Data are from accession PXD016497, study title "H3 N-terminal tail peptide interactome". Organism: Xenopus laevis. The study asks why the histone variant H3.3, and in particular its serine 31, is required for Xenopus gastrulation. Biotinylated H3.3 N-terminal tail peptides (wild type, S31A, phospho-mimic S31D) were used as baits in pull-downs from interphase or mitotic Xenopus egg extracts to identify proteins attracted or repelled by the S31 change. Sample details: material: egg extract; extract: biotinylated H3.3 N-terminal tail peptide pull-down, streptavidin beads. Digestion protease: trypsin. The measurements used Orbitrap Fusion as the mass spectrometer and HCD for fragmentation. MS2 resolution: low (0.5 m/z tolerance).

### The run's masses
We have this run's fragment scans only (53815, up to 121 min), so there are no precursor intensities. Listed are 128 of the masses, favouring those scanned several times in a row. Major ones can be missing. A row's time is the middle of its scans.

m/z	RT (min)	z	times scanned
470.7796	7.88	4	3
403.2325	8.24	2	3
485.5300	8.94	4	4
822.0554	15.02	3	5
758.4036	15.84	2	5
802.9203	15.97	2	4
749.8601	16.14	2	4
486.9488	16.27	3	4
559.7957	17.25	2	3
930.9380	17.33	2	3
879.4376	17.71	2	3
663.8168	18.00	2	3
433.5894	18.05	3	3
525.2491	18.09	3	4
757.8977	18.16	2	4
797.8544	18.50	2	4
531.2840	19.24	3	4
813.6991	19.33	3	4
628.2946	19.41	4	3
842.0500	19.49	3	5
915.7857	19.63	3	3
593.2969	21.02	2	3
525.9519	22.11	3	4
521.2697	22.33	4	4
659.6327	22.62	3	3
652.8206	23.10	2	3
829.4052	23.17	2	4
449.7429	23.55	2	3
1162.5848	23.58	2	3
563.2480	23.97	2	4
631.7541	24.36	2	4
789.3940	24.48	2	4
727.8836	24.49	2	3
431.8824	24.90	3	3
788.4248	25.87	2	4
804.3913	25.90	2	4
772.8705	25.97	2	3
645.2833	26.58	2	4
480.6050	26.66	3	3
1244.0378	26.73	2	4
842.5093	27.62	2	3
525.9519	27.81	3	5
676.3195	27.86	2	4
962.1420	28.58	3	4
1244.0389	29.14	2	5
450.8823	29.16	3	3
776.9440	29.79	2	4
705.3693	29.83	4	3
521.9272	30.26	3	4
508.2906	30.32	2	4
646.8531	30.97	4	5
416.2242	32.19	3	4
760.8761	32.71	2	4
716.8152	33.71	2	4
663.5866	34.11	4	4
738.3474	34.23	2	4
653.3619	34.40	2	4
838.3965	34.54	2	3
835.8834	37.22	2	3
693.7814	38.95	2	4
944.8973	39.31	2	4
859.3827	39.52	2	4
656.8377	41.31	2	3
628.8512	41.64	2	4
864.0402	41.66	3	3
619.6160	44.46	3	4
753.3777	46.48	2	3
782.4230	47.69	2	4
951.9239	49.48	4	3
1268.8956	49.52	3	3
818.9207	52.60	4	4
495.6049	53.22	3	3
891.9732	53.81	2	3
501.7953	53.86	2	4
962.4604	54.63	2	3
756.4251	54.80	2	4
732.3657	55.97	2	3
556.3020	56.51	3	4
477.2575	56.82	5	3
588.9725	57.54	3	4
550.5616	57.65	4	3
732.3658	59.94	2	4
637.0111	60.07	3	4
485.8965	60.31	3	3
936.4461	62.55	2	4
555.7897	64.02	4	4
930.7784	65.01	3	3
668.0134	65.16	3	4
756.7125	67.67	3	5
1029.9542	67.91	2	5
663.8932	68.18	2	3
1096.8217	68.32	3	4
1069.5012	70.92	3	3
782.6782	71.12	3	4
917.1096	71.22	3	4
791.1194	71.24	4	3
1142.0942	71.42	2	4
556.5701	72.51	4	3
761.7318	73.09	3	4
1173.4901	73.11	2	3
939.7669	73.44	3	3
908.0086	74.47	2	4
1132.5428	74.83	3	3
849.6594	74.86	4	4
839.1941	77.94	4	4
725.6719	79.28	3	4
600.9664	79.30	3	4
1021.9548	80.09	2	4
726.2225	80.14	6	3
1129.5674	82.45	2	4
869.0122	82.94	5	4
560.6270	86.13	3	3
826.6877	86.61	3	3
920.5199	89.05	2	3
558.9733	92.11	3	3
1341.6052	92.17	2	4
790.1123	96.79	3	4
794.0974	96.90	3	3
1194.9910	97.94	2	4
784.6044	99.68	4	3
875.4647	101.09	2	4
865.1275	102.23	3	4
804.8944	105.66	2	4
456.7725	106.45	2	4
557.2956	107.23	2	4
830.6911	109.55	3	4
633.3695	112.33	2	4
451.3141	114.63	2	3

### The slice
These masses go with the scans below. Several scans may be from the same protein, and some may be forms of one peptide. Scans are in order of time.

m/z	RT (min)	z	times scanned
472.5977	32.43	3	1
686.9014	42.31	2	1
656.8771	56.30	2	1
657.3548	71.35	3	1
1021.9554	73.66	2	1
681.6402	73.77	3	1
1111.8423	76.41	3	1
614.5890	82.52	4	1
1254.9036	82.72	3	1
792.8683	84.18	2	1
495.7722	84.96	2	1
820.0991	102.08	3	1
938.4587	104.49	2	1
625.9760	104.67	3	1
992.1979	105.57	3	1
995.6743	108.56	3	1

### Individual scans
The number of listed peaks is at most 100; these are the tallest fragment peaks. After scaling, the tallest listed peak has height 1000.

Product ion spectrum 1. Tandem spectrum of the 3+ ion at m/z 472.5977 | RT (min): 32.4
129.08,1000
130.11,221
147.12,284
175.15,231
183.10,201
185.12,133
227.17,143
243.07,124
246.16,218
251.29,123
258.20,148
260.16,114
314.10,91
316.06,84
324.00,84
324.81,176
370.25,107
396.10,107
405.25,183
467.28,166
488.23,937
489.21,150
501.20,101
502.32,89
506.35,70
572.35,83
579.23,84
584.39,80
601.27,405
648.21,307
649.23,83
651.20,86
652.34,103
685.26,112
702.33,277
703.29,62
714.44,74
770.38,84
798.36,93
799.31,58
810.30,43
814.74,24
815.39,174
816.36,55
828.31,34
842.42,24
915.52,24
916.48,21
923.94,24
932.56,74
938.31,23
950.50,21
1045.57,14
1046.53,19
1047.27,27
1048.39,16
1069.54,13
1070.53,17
Proposed sequence: KIQMSNLLNQAR (prob. 99%)
Source protein: ATPase, H+ transporting, lysosomal 31kDa, V1 subunit E1 L homeolog (atp6v1e1.L, Q7SZ08)
What each peak is: 175.15 [y1+], 246.16 [y2+], 488.23 [y4+], 601.27 [y5+], 714.44 [y6+], 828.31 [y7+], 915.52 [y8+], 1046.53 [y9+], 370.25 [b3+], 501.20 [b4+], 251.29 [b4++], 702.33 [b6+], 815.39 [b7+], 584.39 [y5-NH3+], 685.26 [b6-NH3+], 798.36 [b7-NH3+], 489.21 [y4+ iso1], 703.29 [b6+ iso1], 799.31 [b7-NH3+ iso1], 816.36 [b7+ iso1]

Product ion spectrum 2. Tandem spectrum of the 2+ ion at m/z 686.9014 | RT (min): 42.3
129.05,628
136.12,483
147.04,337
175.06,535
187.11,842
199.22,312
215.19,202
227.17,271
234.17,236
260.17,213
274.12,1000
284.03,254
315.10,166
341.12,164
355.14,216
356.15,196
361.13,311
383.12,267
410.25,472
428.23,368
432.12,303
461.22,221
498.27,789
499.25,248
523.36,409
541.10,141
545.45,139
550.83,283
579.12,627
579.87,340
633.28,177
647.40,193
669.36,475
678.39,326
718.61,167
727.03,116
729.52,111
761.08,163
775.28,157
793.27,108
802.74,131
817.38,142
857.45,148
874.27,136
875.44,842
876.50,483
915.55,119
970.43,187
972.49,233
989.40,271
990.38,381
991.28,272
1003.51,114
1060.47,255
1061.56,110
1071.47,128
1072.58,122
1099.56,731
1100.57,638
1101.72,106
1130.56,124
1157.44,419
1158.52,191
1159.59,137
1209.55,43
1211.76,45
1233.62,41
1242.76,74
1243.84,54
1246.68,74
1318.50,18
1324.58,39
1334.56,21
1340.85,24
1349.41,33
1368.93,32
Proposed sequence: ILRDPVYLEVR (prob. 99%)
Source protein: a variant or close relative of Zona pellucida sperm-binding protein 4 (zp4.S, Q91673)
What each peak is: 175.06 [y1+], 274.12 [y2+], 875.44 [y7+], 990.38 [y8+], 227.17 [b2+], 383.12 [b3+], 498.27 [b4+], 857.45 [b7+], 970.43 [b8+], 1099.56 [b9+], 972.49 [y8-H2O+], 1242.76 [y10-NH3+], 199.22 [a2+], 355.14 [a3+], 678.39 [precursor-H2O++], 136.12 [Y immonium], 876.50 [y7+ iso1], 991.28 [y8+ iso1], 1100.57 [b9+ iso1], 1243.84 [y10-NH3+ iso1]

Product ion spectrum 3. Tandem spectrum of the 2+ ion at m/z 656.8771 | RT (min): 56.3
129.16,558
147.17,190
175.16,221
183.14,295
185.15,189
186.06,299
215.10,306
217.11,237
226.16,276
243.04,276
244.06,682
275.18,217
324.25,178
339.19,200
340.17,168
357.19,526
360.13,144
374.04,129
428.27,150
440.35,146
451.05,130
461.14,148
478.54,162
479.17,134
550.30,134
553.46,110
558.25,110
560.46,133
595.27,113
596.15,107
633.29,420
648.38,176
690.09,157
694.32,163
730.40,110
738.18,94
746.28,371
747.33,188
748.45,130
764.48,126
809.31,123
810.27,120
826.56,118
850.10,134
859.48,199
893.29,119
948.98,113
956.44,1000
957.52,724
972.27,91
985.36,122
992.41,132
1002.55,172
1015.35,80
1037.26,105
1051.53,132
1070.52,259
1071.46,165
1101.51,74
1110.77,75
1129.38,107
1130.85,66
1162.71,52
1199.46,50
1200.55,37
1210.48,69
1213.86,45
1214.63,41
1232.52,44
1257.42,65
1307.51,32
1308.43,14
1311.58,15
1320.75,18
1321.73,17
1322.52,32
Proposed sequence: QDLPLITASVQK (prob. 99%)
Source protein: ATPase, H+ transporting, lysosomal 31kDa, V1 subunit E1 L homeolog (atp6v1e1.L, Q7SZ08)
What each peak is: 147.17 [y1+], 275.18 [y2+], 461.14 [y4+], 633.29 [y6+], 746.28 [y7+], 859.48 [y8+], 956.44 [y9+], 244.06 [b2+], 357.19 [b3+], 129.16 [y1-H2O+], 339.19 [b3-H2O+], 550.30 [b5-NH3+], 764.48 [b7-NH3+], 747.33 [y7+ iso1], 957.52 [y9+ iso1]

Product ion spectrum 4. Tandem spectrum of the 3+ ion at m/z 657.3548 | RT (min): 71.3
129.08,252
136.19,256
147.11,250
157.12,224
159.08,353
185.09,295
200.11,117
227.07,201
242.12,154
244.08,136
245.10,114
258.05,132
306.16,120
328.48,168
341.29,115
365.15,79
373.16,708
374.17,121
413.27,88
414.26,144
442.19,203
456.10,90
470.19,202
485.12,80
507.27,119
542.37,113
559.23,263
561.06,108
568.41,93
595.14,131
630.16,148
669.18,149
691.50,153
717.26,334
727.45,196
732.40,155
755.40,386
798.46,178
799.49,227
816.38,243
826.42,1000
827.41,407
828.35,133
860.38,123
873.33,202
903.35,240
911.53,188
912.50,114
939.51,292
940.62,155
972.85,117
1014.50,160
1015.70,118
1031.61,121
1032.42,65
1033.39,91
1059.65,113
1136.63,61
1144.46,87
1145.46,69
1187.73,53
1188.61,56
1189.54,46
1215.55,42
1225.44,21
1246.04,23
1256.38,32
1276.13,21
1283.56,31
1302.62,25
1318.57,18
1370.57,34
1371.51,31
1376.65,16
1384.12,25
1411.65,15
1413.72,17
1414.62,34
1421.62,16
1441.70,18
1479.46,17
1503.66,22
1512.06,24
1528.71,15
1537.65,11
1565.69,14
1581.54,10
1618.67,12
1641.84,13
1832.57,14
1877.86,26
Proposed sequence: RLAEWVAIQSVSAWPEK (prob. 99%)
Source protein: Cytosolic non-specific dipeptidase (cndp2.L, Q6DJK5)
What each peak is: 147.11 [y1+], 373.16 [y3+], 559.23 [y4+], 630.16 [y5+], 717.26 [y6+], 816.38 [y7+], 903.35 [y8+], 1031.61 [y9+], 1144.46 [y10+], 1215.55 [y11+], 341.29 [b3+], 755.40 [b6+], 826.42 [b7+], 939.51 [b8+], 1411.65 [b13+], 799.49 [b14++], 258.05 [y2-H2O+], 507.27 [y9-H2O++], 1136.63 [b10-H2O+], 242.12 [a2+], 442.19 [a4+], 129.08 [a1+ or y1-H2O+], 470.19 [b4+ or b8++], 798.46 [a7+ or y7-H2O+], 159.08 [W immonium], 374.17 [y3+ iso1], 827.41 [b7+ iso1], 940.62 [b8+ iso1], 1032.42 [y9+ iso1], 1145.46 [y10+ iso1]

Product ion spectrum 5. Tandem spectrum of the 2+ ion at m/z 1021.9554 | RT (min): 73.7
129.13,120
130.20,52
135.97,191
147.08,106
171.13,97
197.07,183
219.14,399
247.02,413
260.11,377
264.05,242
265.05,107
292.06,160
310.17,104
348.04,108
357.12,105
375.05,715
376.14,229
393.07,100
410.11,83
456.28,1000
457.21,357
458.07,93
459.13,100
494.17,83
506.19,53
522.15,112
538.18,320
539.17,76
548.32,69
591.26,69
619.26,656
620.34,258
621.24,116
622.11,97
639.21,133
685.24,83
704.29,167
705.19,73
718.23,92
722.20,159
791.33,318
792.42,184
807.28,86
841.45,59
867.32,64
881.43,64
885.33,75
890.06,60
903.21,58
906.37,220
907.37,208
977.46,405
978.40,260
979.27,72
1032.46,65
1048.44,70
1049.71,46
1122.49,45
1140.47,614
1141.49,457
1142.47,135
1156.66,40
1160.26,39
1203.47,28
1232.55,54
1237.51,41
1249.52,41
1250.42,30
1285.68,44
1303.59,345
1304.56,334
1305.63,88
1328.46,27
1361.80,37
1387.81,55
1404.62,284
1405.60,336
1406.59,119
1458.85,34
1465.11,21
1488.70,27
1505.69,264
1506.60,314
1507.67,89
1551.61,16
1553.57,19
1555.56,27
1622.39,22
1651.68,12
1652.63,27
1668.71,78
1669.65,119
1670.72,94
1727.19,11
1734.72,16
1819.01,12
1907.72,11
Proposed sequence: DMQYTTYYADGDYPVIK (prob. 99%)
Source protein: Zona pellucida sperm-binding protein 4 (zp4.S, Q91673)
What each peak is: 147.08 [y1+], 260.11 [y2+], 456.28 [y4+], 619.26 [y5+], 791.33 [y7+], 906.37 [y8+], 977.46 [y9+], 1140.47 [y10+], 1303.59 [y11+], 1404.62 [y12+], 1505.69 [y13+], 1668.71 [y14+], 247.02 [b2+], 375.05 [b3+], 538.18 [b4+], 639.21 [b5+], 903.21 [b7+], 129.13 [y1-H2O+], 1122.49 [y10-H2O+], 1285.68 [y11-H2O+], 1488.70 [y13-NH3+], 1651.68 [y14-NH3+], 890.06 [y15-H2O++], 357.12 [b3-H2O+], 722.20 [b6-H2O+], 885.33 [b7-H2O+], 1048.44 [b8-H2O+], 219.14 [a2+], 135.97 [Y immonium], 376.14 [b3+ iso1], 457.21 [y4+ iso1], 539.17 [b4+ iso1], 620.34 [y5+ iso1], 792.42 [y7+ iso1], 978.40 [y9+ iso1], 1141.49 [y10+ iso1], 1304.56 [y11+ iso1]

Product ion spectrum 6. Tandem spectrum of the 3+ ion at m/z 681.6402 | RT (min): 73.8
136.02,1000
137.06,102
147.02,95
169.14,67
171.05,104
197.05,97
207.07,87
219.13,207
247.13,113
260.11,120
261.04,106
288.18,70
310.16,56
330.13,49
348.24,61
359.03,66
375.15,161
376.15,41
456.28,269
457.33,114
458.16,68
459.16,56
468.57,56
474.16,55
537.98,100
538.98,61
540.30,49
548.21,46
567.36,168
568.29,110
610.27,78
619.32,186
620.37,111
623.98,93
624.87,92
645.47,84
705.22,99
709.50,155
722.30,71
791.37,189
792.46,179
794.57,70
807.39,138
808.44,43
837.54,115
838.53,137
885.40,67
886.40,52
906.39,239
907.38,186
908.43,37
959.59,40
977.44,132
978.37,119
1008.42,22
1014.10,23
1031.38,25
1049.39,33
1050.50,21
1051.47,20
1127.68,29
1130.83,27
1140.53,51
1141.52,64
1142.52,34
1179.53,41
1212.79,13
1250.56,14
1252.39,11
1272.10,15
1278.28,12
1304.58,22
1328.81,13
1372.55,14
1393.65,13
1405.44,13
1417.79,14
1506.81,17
Same neutral mass as scan 5, in a different charge state and at about the same time. Shared peaks include scan 5's y1+, y2+, y4+, y5+, y7+, y8+, y9+ and y10+.
Proposed sequence: DMQYTTYYADGDYPVIK (prob. 99%)
Source protein: Zona pellucida sperm-binding protein 4 (zp4.S, Q91673)
What each peak is: 147.02 [y1+], 260.11 [y2+], 456.28 [y4+], 619.32 [y5+], 310.16 [y5++], 791.37 [y7+], 906.39 [y8+], 977.44 [y9+], 1140.53 [y10+], 247.13 [b2+], 375.15 [b3+], 1252.39 [b10+], 722.30 [b6-H2O+], 1049.39 [b8-NH3+], 136.02 [Y immonium], 376.15 [b3+ iso1], 457.33 [y4+ iso1], 1050.50 [b8-NH3+ iso1]

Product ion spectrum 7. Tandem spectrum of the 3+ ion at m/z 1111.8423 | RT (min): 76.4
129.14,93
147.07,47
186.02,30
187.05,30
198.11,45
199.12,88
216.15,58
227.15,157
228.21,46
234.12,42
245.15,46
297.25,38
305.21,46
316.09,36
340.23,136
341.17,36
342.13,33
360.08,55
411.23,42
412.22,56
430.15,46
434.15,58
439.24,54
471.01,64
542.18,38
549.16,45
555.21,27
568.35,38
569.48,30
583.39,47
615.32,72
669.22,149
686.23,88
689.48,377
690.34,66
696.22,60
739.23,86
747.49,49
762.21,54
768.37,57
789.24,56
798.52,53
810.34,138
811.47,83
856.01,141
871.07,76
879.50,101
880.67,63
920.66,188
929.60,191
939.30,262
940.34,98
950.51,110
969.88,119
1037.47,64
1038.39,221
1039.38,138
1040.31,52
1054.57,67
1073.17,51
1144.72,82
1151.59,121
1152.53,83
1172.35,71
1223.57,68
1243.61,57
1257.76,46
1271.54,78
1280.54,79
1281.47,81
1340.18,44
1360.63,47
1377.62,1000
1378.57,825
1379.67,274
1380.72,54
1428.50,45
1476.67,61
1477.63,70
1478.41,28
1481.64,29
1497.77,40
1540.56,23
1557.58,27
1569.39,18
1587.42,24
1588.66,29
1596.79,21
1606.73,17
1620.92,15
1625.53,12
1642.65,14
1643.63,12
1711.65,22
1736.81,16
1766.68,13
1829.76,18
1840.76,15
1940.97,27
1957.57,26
Proposed sequence: QSVDGKAPLASGEEEDDEVPELVENFDEASK (prob. 99%)
Source protein: Transcription factor BTF3 (XELAEV_18008152mg, A0A974E2H6)
What each peak is: 147.07 [y1+], 234.12 [y2+], 305.21 [y3+], 434.15 [y4+], 549.16 [y5+], 696.22 [y6+], 810.34 [y7+], 939.30 [y8+], 1038.39 [y9+], 1151.59 [y10+], 1280.54 [y11+], 1377.62 [y12+], 689.48 [y12++], 1476.67 [y13+], 739.23 [y13++], 430.15 [b4+], 615.32 [b6+], 686.23 [b7+], 1054.57 [b11+], 929.60 [b18++], 129.14 [y1-H2O+], 1588.66 [y14-NH3+], 198.11 [b2-H2O+], 412.22 [b4-H2O+], 669.22 [b7-NH3+], 879.50 [b9-NH3+], 950.51 [b10-NH3+], 1037.47 [b11-NH3+], 1223.57 [b13-NH3+], 1481.64 [b15-NH3+], 1711.65 [b17-NH3+], 856.01 [b17-H2O++], 1840.76 [b18-NH3+], 969.88 [b19-H2O++], 920.66 [b18-H2O++ or b18-NH3++], 811.47 [y7+ iso1], 880.67 [b9-NH3+ iso1], 940.34 [y8+ iso1], 1039.38 [y9+ iso1], 1152.53 [y10+ iso1], 1281.47 [y11+ iso1], 1378.57 [y12+ iso1], 1477.63 [y13+ iso1]

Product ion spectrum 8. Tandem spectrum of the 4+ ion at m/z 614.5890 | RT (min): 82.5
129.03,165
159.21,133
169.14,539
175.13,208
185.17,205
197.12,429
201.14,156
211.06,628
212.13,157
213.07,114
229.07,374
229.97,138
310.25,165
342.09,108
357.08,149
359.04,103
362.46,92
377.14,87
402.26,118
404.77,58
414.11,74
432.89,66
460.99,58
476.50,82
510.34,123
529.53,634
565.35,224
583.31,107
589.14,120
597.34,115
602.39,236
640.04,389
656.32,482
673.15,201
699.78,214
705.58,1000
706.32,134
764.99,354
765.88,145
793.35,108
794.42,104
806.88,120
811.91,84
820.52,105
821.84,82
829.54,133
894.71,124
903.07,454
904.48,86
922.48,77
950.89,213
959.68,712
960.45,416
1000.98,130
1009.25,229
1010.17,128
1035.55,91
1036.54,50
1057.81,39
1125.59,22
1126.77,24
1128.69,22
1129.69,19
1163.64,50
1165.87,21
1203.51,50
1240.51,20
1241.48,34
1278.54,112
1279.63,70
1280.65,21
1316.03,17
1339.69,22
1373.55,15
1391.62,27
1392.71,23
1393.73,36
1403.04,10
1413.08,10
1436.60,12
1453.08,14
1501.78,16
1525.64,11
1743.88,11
Proposed sequence: (+42.01)-SVLPVLFEHIDKNQDLYVKR (prob. 99%)
Source protein: Cytosolic non-specific dipeptidase (cndp2.L, Q6DJK5)
What each peak is: 175.13 [y1+], 402.26 [y3+], 565.35 [y4+], 793.35 [y6+], 1035.55 [y8+], 1278.54 [y10+], 640.04 [y10++], 1391.62 [y11+], 764.99 [y12++], 829.54 [y13++], 903.07 [y14++], 602.39 [y14+++], 959.68 [y15++], 1009.25 [y16++], 673.15 [y16+++], 1057.81 [y17++], 705.58 [y17+++], 229.07 [b2+], 342.09 [b3+], 589.14 [b10++], 904.48 [y7-NH3+], 820.52 [y13-H2O++], 211.06 [b2-H2O+], 201.14 [a2+], 510.34 [a5+ or y12+++], 1036.54 [y8+ iso1], 1279.63 [y10+ iso1], 1392.71 [y11+ iso1]

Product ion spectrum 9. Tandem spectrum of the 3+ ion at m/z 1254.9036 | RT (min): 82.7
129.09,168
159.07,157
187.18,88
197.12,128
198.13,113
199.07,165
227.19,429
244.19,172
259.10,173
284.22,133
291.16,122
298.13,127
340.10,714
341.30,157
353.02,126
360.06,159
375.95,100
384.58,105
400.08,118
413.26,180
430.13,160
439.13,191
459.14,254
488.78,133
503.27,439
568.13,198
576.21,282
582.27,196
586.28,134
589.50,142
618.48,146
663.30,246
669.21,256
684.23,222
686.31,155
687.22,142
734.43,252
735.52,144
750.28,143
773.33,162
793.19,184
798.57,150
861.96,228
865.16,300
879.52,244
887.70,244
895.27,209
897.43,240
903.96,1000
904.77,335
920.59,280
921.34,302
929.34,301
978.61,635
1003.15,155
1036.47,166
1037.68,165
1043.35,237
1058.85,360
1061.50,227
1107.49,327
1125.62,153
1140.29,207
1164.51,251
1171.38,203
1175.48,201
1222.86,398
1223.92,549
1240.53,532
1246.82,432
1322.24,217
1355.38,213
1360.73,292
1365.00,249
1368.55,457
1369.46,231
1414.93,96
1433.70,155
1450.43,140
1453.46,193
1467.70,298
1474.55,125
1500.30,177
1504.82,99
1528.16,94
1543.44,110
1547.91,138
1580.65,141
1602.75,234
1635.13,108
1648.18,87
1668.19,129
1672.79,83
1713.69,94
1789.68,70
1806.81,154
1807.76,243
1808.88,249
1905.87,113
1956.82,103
Compared with scan 7, this peptide measures about 429.18 Da heavier. The peaks in common include that scan's b4+, b7+ and b18++. Shifted by that mass: scan 7's y1+ to 576.21 (y5+ here), y2+ to 663.30 (y6+ here), y3+ to 734.43 (y7+ here), y5+ to 978.61 (y9+ here), y6+ to 1125.62 (y10+ here).
Proposed sequence: QSVDGKAPLASGEEEDDEVPELVENFDEASKNESV (prob. 99%)
Source protein: Transcription factor BTF3 (XELAEV_18008152mg, A0A974E2H6)
What each peak is: 576.21 [y5+], 663.30 [y6+], 734.43 [y7+], 978.61 [y9+], 1125.62 [y10+], 1368.55 [y12+], 1467.70 [y13+], 1580.65 [y14+], 1806.81 [y16+], 903.96 [y16++], 1905.87 [y17+], 1355.38 [y24++], 430.13 [b4+], 686.31 [b7+], 1240.53 [b13+], 865.16 [b17++], 929.34 [b18++], 1956.82 [b19+], 187.18 [y2-H2O+], 1107.49 [y10-H2O+], 1789.68 [y16-NH3+], 199.07 [b2-NH3+], 298.13 [b3-NH3+], 413.26 [b4-NH3+], 879.52 [b9-NH3+], 1036.47 [b11-H2O+], 920.59 [b18-H2O++], 735.52 [y7+ iso1], 1369.46 [y12+ iso1]

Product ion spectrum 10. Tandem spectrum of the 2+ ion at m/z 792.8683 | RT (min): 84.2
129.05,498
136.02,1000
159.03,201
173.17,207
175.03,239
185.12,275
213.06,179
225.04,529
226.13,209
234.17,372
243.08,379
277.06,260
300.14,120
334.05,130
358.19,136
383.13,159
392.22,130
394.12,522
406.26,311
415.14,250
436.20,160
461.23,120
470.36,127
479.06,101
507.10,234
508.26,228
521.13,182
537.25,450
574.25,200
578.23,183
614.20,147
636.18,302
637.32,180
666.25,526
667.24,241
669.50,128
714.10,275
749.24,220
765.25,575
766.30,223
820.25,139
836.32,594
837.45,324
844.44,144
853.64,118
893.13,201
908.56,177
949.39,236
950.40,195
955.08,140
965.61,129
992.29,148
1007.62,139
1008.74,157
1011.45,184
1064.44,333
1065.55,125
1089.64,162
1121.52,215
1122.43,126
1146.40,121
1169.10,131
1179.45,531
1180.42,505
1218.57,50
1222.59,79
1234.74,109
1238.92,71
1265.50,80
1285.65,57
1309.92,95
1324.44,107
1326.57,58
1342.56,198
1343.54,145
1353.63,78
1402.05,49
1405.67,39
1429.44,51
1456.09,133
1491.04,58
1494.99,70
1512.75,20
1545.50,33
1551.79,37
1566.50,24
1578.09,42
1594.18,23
Proposed sequence: (+42.01)-SLYDDLAVETSDSK (prob. 99%)
Source protein: Splicing factor 45 (MGC84102, Q3KQE6)
What each peak is: 234.17 [y2+], 436.20 [y4+], 537.25 [y5+], 666.25 [y6+], 765.25 [y7+], 383.13 [y7++], 836.32 [y8+], 949.39 [y9+], 1064.44 [y10+], 1179.45 [y11+], 1342.56 [y12+], 243.08 [b2+], 406.26 [b3+], 521.13 [b4+], 636.18 [b5+], 749.24 [b6+], 820.25 [b7+], 129.05 [y1-H2O+], 225.04 [b2-H2O+], 1218.57 [b11-H2O+], 1121.52 [a10+], 136.02 [Y immonium], 667.24 [y6+ iso1], 766.30 [y7+ iso1], 837.45 [y8+ iso1], 1065.55 [y10+ iso1], 1343.54 [y12+ iso1]

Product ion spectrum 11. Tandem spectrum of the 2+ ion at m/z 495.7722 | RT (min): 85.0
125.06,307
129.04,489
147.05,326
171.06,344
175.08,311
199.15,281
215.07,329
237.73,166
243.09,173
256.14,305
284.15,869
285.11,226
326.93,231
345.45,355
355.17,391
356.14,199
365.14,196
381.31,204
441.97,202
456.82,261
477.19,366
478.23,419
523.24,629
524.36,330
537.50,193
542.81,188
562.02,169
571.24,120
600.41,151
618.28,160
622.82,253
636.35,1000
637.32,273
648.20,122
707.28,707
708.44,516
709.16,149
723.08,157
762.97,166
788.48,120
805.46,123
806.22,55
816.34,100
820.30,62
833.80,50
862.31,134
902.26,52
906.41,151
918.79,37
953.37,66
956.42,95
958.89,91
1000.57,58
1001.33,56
Proposed sequence: (+42.01)-AGLALSGFGR (prob. 99%)
Source protein: Dimethylargininase (XELAEV_18025040mg, A0A974CZ66)
What each peak is: 175.08 [y1+], 523.24 [y5+], 636.35 [y6+], 707.28 [y7+], 820.30 [y8+], 171.06 [b2+], 284.15 [b3+], 355.17 [b4+], 816.34 [b9+], 215.07 [y2-NH3+], 618.28 [y6-H2O+], 256.14 [a3+], 637.32 [y6+ iso1]

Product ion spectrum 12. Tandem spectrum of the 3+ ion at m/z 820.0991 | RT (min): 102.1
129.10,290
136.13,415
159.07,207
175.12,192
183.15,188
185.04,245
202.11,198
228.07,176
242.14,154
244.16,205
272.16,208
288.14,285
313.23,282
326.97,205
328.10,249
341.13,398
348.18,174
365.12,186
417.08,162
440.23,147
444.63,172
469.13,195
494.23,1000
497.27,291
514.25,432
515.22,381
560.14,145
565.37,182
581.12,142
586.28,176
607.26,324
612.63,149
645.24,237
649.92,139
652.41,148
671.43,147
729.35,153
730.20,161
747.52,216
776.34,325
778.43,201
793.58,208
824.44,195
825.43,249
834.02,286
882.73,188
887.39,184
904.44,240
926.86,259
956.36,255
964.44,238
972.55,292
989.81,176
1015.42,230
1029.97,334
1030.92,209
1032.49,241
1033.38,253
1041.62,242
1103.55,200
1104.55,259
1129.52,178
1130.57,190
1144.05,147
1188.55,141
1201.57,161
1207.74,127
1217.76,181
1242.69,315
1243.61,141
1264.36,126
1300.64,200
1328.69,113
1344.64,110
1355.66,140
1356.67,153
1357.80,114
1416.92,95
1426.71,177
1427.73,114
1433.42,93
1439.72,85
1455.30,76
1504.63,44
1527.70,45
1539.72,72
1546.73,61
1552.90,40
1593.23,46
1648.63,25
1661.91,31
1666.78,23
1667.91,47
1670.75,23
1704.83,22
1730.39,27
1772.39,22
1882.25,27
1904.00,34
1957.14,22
Proposed sequence: VSNTLESRLELIAQQMMPEIR (prob. 99%)
Source protein: a variant or close relative of ATPase, H+ transporting, lysosomal 31kDa, V1 subunit E1 L homeolog (atp6v1e1.L, Q7SZ08)
What each peak is: 175.12 [y1+], 288.14 [y2+], 417.08 [y3+], 514.25 [y4+], 645.24 [y5+], 776.34 [y6+], 904.44 [y7+], 1032.49 [y8+], 1103.55 [y9+], 730.20 [y12++], 887.39 [b8+], 1129.52 [b10+], 565.37 [b10++], 1242.69 [b11+], 1355.66 [b12+], 1426.71 [b13+], 778.43 [b14++], 1015.42 [y8-NH3+], 159.07 [a2+], 497.27 [b5-H2O+ or y4-NH3+], 972.55 [y16++ or a9+], 1243.61 [b11+ iso1], 1427.73 [b13+ iso1]

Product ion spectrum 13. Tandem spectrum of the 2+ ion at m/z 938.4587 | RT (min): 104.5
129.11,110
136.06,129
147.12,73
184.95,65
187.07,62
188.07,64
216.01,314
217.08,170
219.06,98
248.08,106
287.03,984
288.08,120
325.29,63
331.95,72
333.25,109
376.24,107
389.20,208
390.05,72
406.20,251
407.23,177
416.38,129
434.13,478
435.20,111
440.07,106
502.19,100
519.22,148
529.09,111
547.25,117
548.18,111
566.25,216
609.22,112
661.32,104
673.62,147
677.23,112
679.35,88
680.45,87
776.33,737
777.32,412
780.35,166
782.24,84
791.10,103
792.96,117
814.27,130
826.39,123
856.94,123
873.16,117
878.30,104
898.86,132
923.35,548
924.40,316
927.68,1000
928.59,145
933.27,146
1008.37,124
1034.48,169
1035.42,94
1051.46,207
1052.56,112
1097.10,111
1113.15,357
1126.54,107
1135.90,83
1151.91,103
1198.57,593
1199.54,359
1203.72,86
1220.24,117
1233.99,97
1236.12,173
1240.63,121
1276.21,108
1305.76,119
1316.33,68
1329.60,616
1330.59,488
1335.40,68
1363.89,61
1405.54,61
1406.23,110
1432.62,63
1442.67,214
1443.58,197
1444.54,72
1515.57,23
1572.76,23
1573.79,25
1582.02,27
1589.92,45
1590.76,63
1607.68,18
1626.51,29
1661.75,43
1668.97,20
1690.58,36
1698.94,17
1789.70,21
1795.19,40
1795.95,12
Proposed sequence: TNAFIMFQFPLSCGATK (prob. 99%)
Source protein: Zona pellucida sperm-binding protein 4 (zp4.S, Q91673)
What each peak is: 147.12 [y1+], 248.08 [y2+], 376.24 [y4+], 566.25 [y6+], 679.35 [y7+], 776.33 [y8+], 923.35 [y9+], 1051.46 [y10+], 1198.57 [y11+], 1329.60 [y12+], 1442.67 [y13+], 1589.92 [y14+], 216.01 [b2+], 287.03 [b3+], 434.13 [b4+], 547.25 [b5+], 129.11 [y1-H2O+], 1034.48 [y10-NH3+], 1572.76 [y14-NH3+], 188.07 [a2+], 406.20 [a4+], 519.22 [a5+], 661.32 [y7-H2O+ or b6-NH3+], 435.20 [b4+ iso1], 777.32 [y8+ iso1], 924.40 [y9+ iso1], 1035.42 [y10-NH3+ iso1], 1052.56 [y10+ iso1], 1199.54 [y11+ iso1], 1330.59 [y12+ iso1], 1443.58 [y13+ iso1], 1573.79 [y14-NH3+ iso1]

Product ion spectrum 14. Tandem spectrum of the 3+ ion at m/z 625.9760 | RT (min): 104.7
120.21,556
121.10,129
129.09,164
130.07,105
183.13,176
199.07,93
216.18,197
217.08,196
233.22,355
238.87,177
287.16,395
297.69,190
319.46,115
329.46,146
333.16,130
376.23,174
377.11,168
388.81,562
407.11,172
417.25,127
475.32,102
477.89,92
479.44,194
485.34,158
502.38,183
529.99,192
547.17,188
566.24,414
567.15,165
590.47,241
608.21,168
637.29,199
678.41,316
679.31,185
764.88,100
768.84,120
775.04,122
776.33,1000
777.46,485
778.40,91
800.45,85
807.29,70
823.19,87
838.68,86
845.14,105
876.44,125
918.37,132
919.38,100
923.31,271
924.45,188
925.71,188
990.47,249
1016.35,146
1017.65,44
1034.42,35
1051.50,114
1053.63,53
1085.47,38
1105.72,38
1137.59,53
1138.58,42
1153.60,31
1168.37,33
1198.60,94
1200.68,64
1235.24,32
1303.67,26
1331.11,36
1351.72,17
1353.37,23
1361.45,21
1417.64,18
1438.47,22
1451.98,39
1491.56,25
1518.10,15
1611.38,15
Same neutral mass as scan 13, in a different charge state and at about the same time. Shared peaks include that scan's b3+, b5+, y4+, y6+, y8+, y9+, y10+ and y11+.
Proposed sequence: TNAFIMFQFPLSCGATK (prob. 99%)
Source protein: Zona pellucida sperm-binding protein 4 (zp4.S, Q91673)
What each peak is: 376.23 [y4+], 479.44 [y5+], 566.24 [y6+], 776.33 [y8+], 388.81 [y8++], 923.31 [y9+], 1051.50 [y10+], 1198.60 [y11+], 216.18 [b2+], 287.16 [b3+], 547.17 [b5+], 678.41 [b6+], 129.09 [y1-H2O+], 1034.42 [y10-NH3+], 199.07 [b2-NH3+], 417.25 [b4-NH3+], 807.29 [b7-H2O+], 590.47 [b10-H2O++], 120.21 [F immonium], 567.15 [y6+ iso1], 777.46 [y8+ iso1], 924.45 [y9+ iso1]

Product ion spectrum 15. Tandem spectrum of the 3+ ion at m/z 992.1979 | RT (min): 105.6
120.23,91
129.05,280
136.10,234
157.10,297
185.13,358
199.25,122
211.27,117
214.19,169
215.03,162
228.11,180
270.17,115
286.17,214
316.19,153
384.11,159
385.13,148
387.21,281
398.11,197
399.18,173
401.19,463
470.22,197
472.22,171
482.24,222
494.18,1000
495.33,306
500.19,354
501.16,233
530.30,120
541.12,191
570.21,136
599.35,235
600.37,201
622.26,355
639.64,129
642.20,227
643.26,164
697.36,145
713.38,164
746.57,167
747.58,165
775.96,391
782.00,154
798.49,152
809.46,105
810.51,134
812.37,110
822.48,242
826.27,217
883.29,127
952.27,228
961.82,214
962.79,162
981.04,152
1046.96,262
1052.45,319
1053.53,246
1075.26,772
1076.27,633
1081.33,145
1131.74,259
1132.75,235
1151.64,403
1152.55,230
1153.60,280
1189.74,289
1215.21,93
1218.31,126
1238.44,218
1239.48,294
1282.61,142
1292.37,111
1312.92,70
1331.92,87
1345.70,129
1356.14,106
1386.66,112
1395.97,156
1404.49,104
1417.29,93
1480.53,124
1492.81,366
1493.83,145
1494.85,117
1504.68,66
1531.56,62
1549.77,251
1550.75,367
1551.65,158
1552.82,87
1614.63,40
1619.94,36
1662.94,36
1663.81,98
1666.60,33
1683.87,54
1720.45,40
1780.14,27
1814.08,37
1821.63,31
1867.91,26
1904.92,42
Proposed sequence: AITDVVNIGIGGSDLGPLMVTESLKPYSK (prob. 99%)
Source protein: Glucose-6-phosphate isomerase (gpi.S, Q6GP33)
What each peak is: 199.25 [y3++], 494.18 [y4+], 622.26 [y5+], 822.48 [y7+], 1052.45 [y9+], 1151.64 [y10+], 1282.61 [y11+], 1492.81 [y13+], 1549.77 [y14+], 1662.94 [y15+], 1046.96 [y20++], 1075.26 [y21++], 1131.74 [y22++], 1238.44 [y24++], 1345.70 [y26++], 1395.97 [y27++], 185.13 [b2+], 286.17 [b3+], 401.19 [b4+], 500.19 [b5+], 599.35 [b6+], 713.38 [b7+], 883.29 [b9+], 129.05 [y1-H2O+], 981.04 [y19-H2O++], 1386.66 [y27-H2O++], 482.24 [b5-H2O+], 809.46 [b8-NH3+], 157.10 [a2+], 472.22 [a5+], 961.82 [b20++ or y18++], 136.10 [Y immonium], 495.33 [y4+ iso1], 1152.55 [y10+ iso1], 1493.83 [y13+ iso1]

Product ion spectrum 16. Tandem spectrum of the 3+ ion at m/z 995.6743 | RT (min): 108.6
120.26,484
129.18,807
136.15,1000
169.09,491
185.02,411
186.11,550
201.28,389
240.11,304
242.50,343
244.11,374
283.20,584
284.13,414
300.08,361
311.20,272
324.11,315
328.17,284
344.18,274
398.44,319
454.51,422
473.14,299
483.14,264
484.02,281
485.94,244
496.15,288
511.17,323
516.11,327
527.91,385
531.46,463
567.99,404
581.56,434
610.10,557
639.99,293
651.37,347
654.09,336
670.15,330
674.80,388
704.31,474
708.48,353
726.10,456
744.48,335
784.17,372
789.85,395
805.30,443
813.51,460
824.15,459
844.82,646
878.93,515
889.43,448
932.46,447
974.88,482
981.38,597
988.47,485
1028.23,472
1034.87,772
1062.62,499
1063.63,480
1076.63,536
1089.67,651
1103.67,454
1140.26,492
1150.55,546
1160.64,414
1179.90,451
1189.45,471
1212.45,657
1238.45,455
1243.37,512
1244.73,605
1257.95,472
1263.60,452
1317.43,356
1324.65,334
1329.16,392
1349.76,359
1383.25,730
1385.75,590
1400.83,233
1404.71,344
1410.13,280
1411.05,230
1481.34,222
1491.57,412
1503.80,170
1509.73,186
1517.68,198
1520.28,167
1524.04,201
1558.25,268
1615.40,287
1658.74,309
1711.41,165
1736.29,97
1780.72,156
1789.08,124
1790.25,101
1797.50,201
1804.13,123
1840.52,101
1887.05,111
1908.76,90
Proposed sequence: unassigned

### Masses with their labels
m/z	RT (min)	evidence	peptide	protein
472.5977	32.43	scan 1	KIQMSNLLNQAR	atp6v1e1.L
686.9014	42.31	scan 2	ILRDPVYLEVR	a variant or close relative of zp4.S
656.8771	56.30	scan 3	QDLPLITASVQK	atp6v1e1.L
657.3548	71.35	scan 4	RLAEWVAIQSVSAWPEK	cndp2.L
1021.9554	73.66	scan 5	DMQYTTYYADGDYPVIK	zp4.S
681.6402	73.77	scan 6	DMQYTTYYADGDYPVIK	zp4.S
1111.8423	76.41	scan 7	QSVDGKAPLASGEEEDDEVPELVENFDEASK	Transcription factor BTF3 (A0A974E2H6)
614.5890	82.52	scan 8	(+42.01)-SVLPVLFEHIDKNQDLYVKR	cndp2.L
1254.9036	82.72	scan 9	QSVDGKAPLASGEEEDDEVPELVENFDEASKNESV	Transcription factor BTF3 (A0A974E2H6)
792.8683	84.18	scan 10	(+42.01)-SLYDDLAVETSDSK	Splicing factor 45 (Q3KQE6)
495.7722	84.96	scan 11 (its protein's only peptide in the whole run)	(+42.01)-AGLALSGFGR	Dimethylargininase (A0A974CZ66) (rests on one peptide)
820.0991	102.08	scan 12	VSNTLESRLELIAQQMMPEIR	a variant or close relative of atp6v1e1.L
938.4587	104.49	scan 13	TNAFIMFQFPLSCGATK	zp4.S
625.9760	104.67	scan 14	TNAFIMFQFPLSCGATK	zp4.S
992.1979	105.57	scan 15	AITDVVNIGIGGSDLGPLMVTESLKPYSK	gpi.S
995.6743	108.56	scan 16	unlabelled	-

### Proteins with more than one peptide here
- Scans 1, 3 and 12: 3 peptides of ATPase, H+ transporting, lysosomal 31kDa, V1 subunit E1 L homeolog (atp6v1e1.L, Q7SZ08) or of its close relatives.
- Scans 2, 5, 6, 13 and 14: 3 peptides of Zona pellucida sperm-binding protein 4 (zp4.S, Q91673) or of its close relatives.
- Scans 4 and 8: 2 peptides of Cytosolic non-specific dipeptidase (cndp2.L, Q6DJK5). These scans cover residues 2-37 of its 474 residues.
- Scans 7 and 9: 2 peptides of Transcription factor BTF3 (XELAEV_18008152mg, A0A974E2H6). These scans cover residues 205-239 of its 239 residues.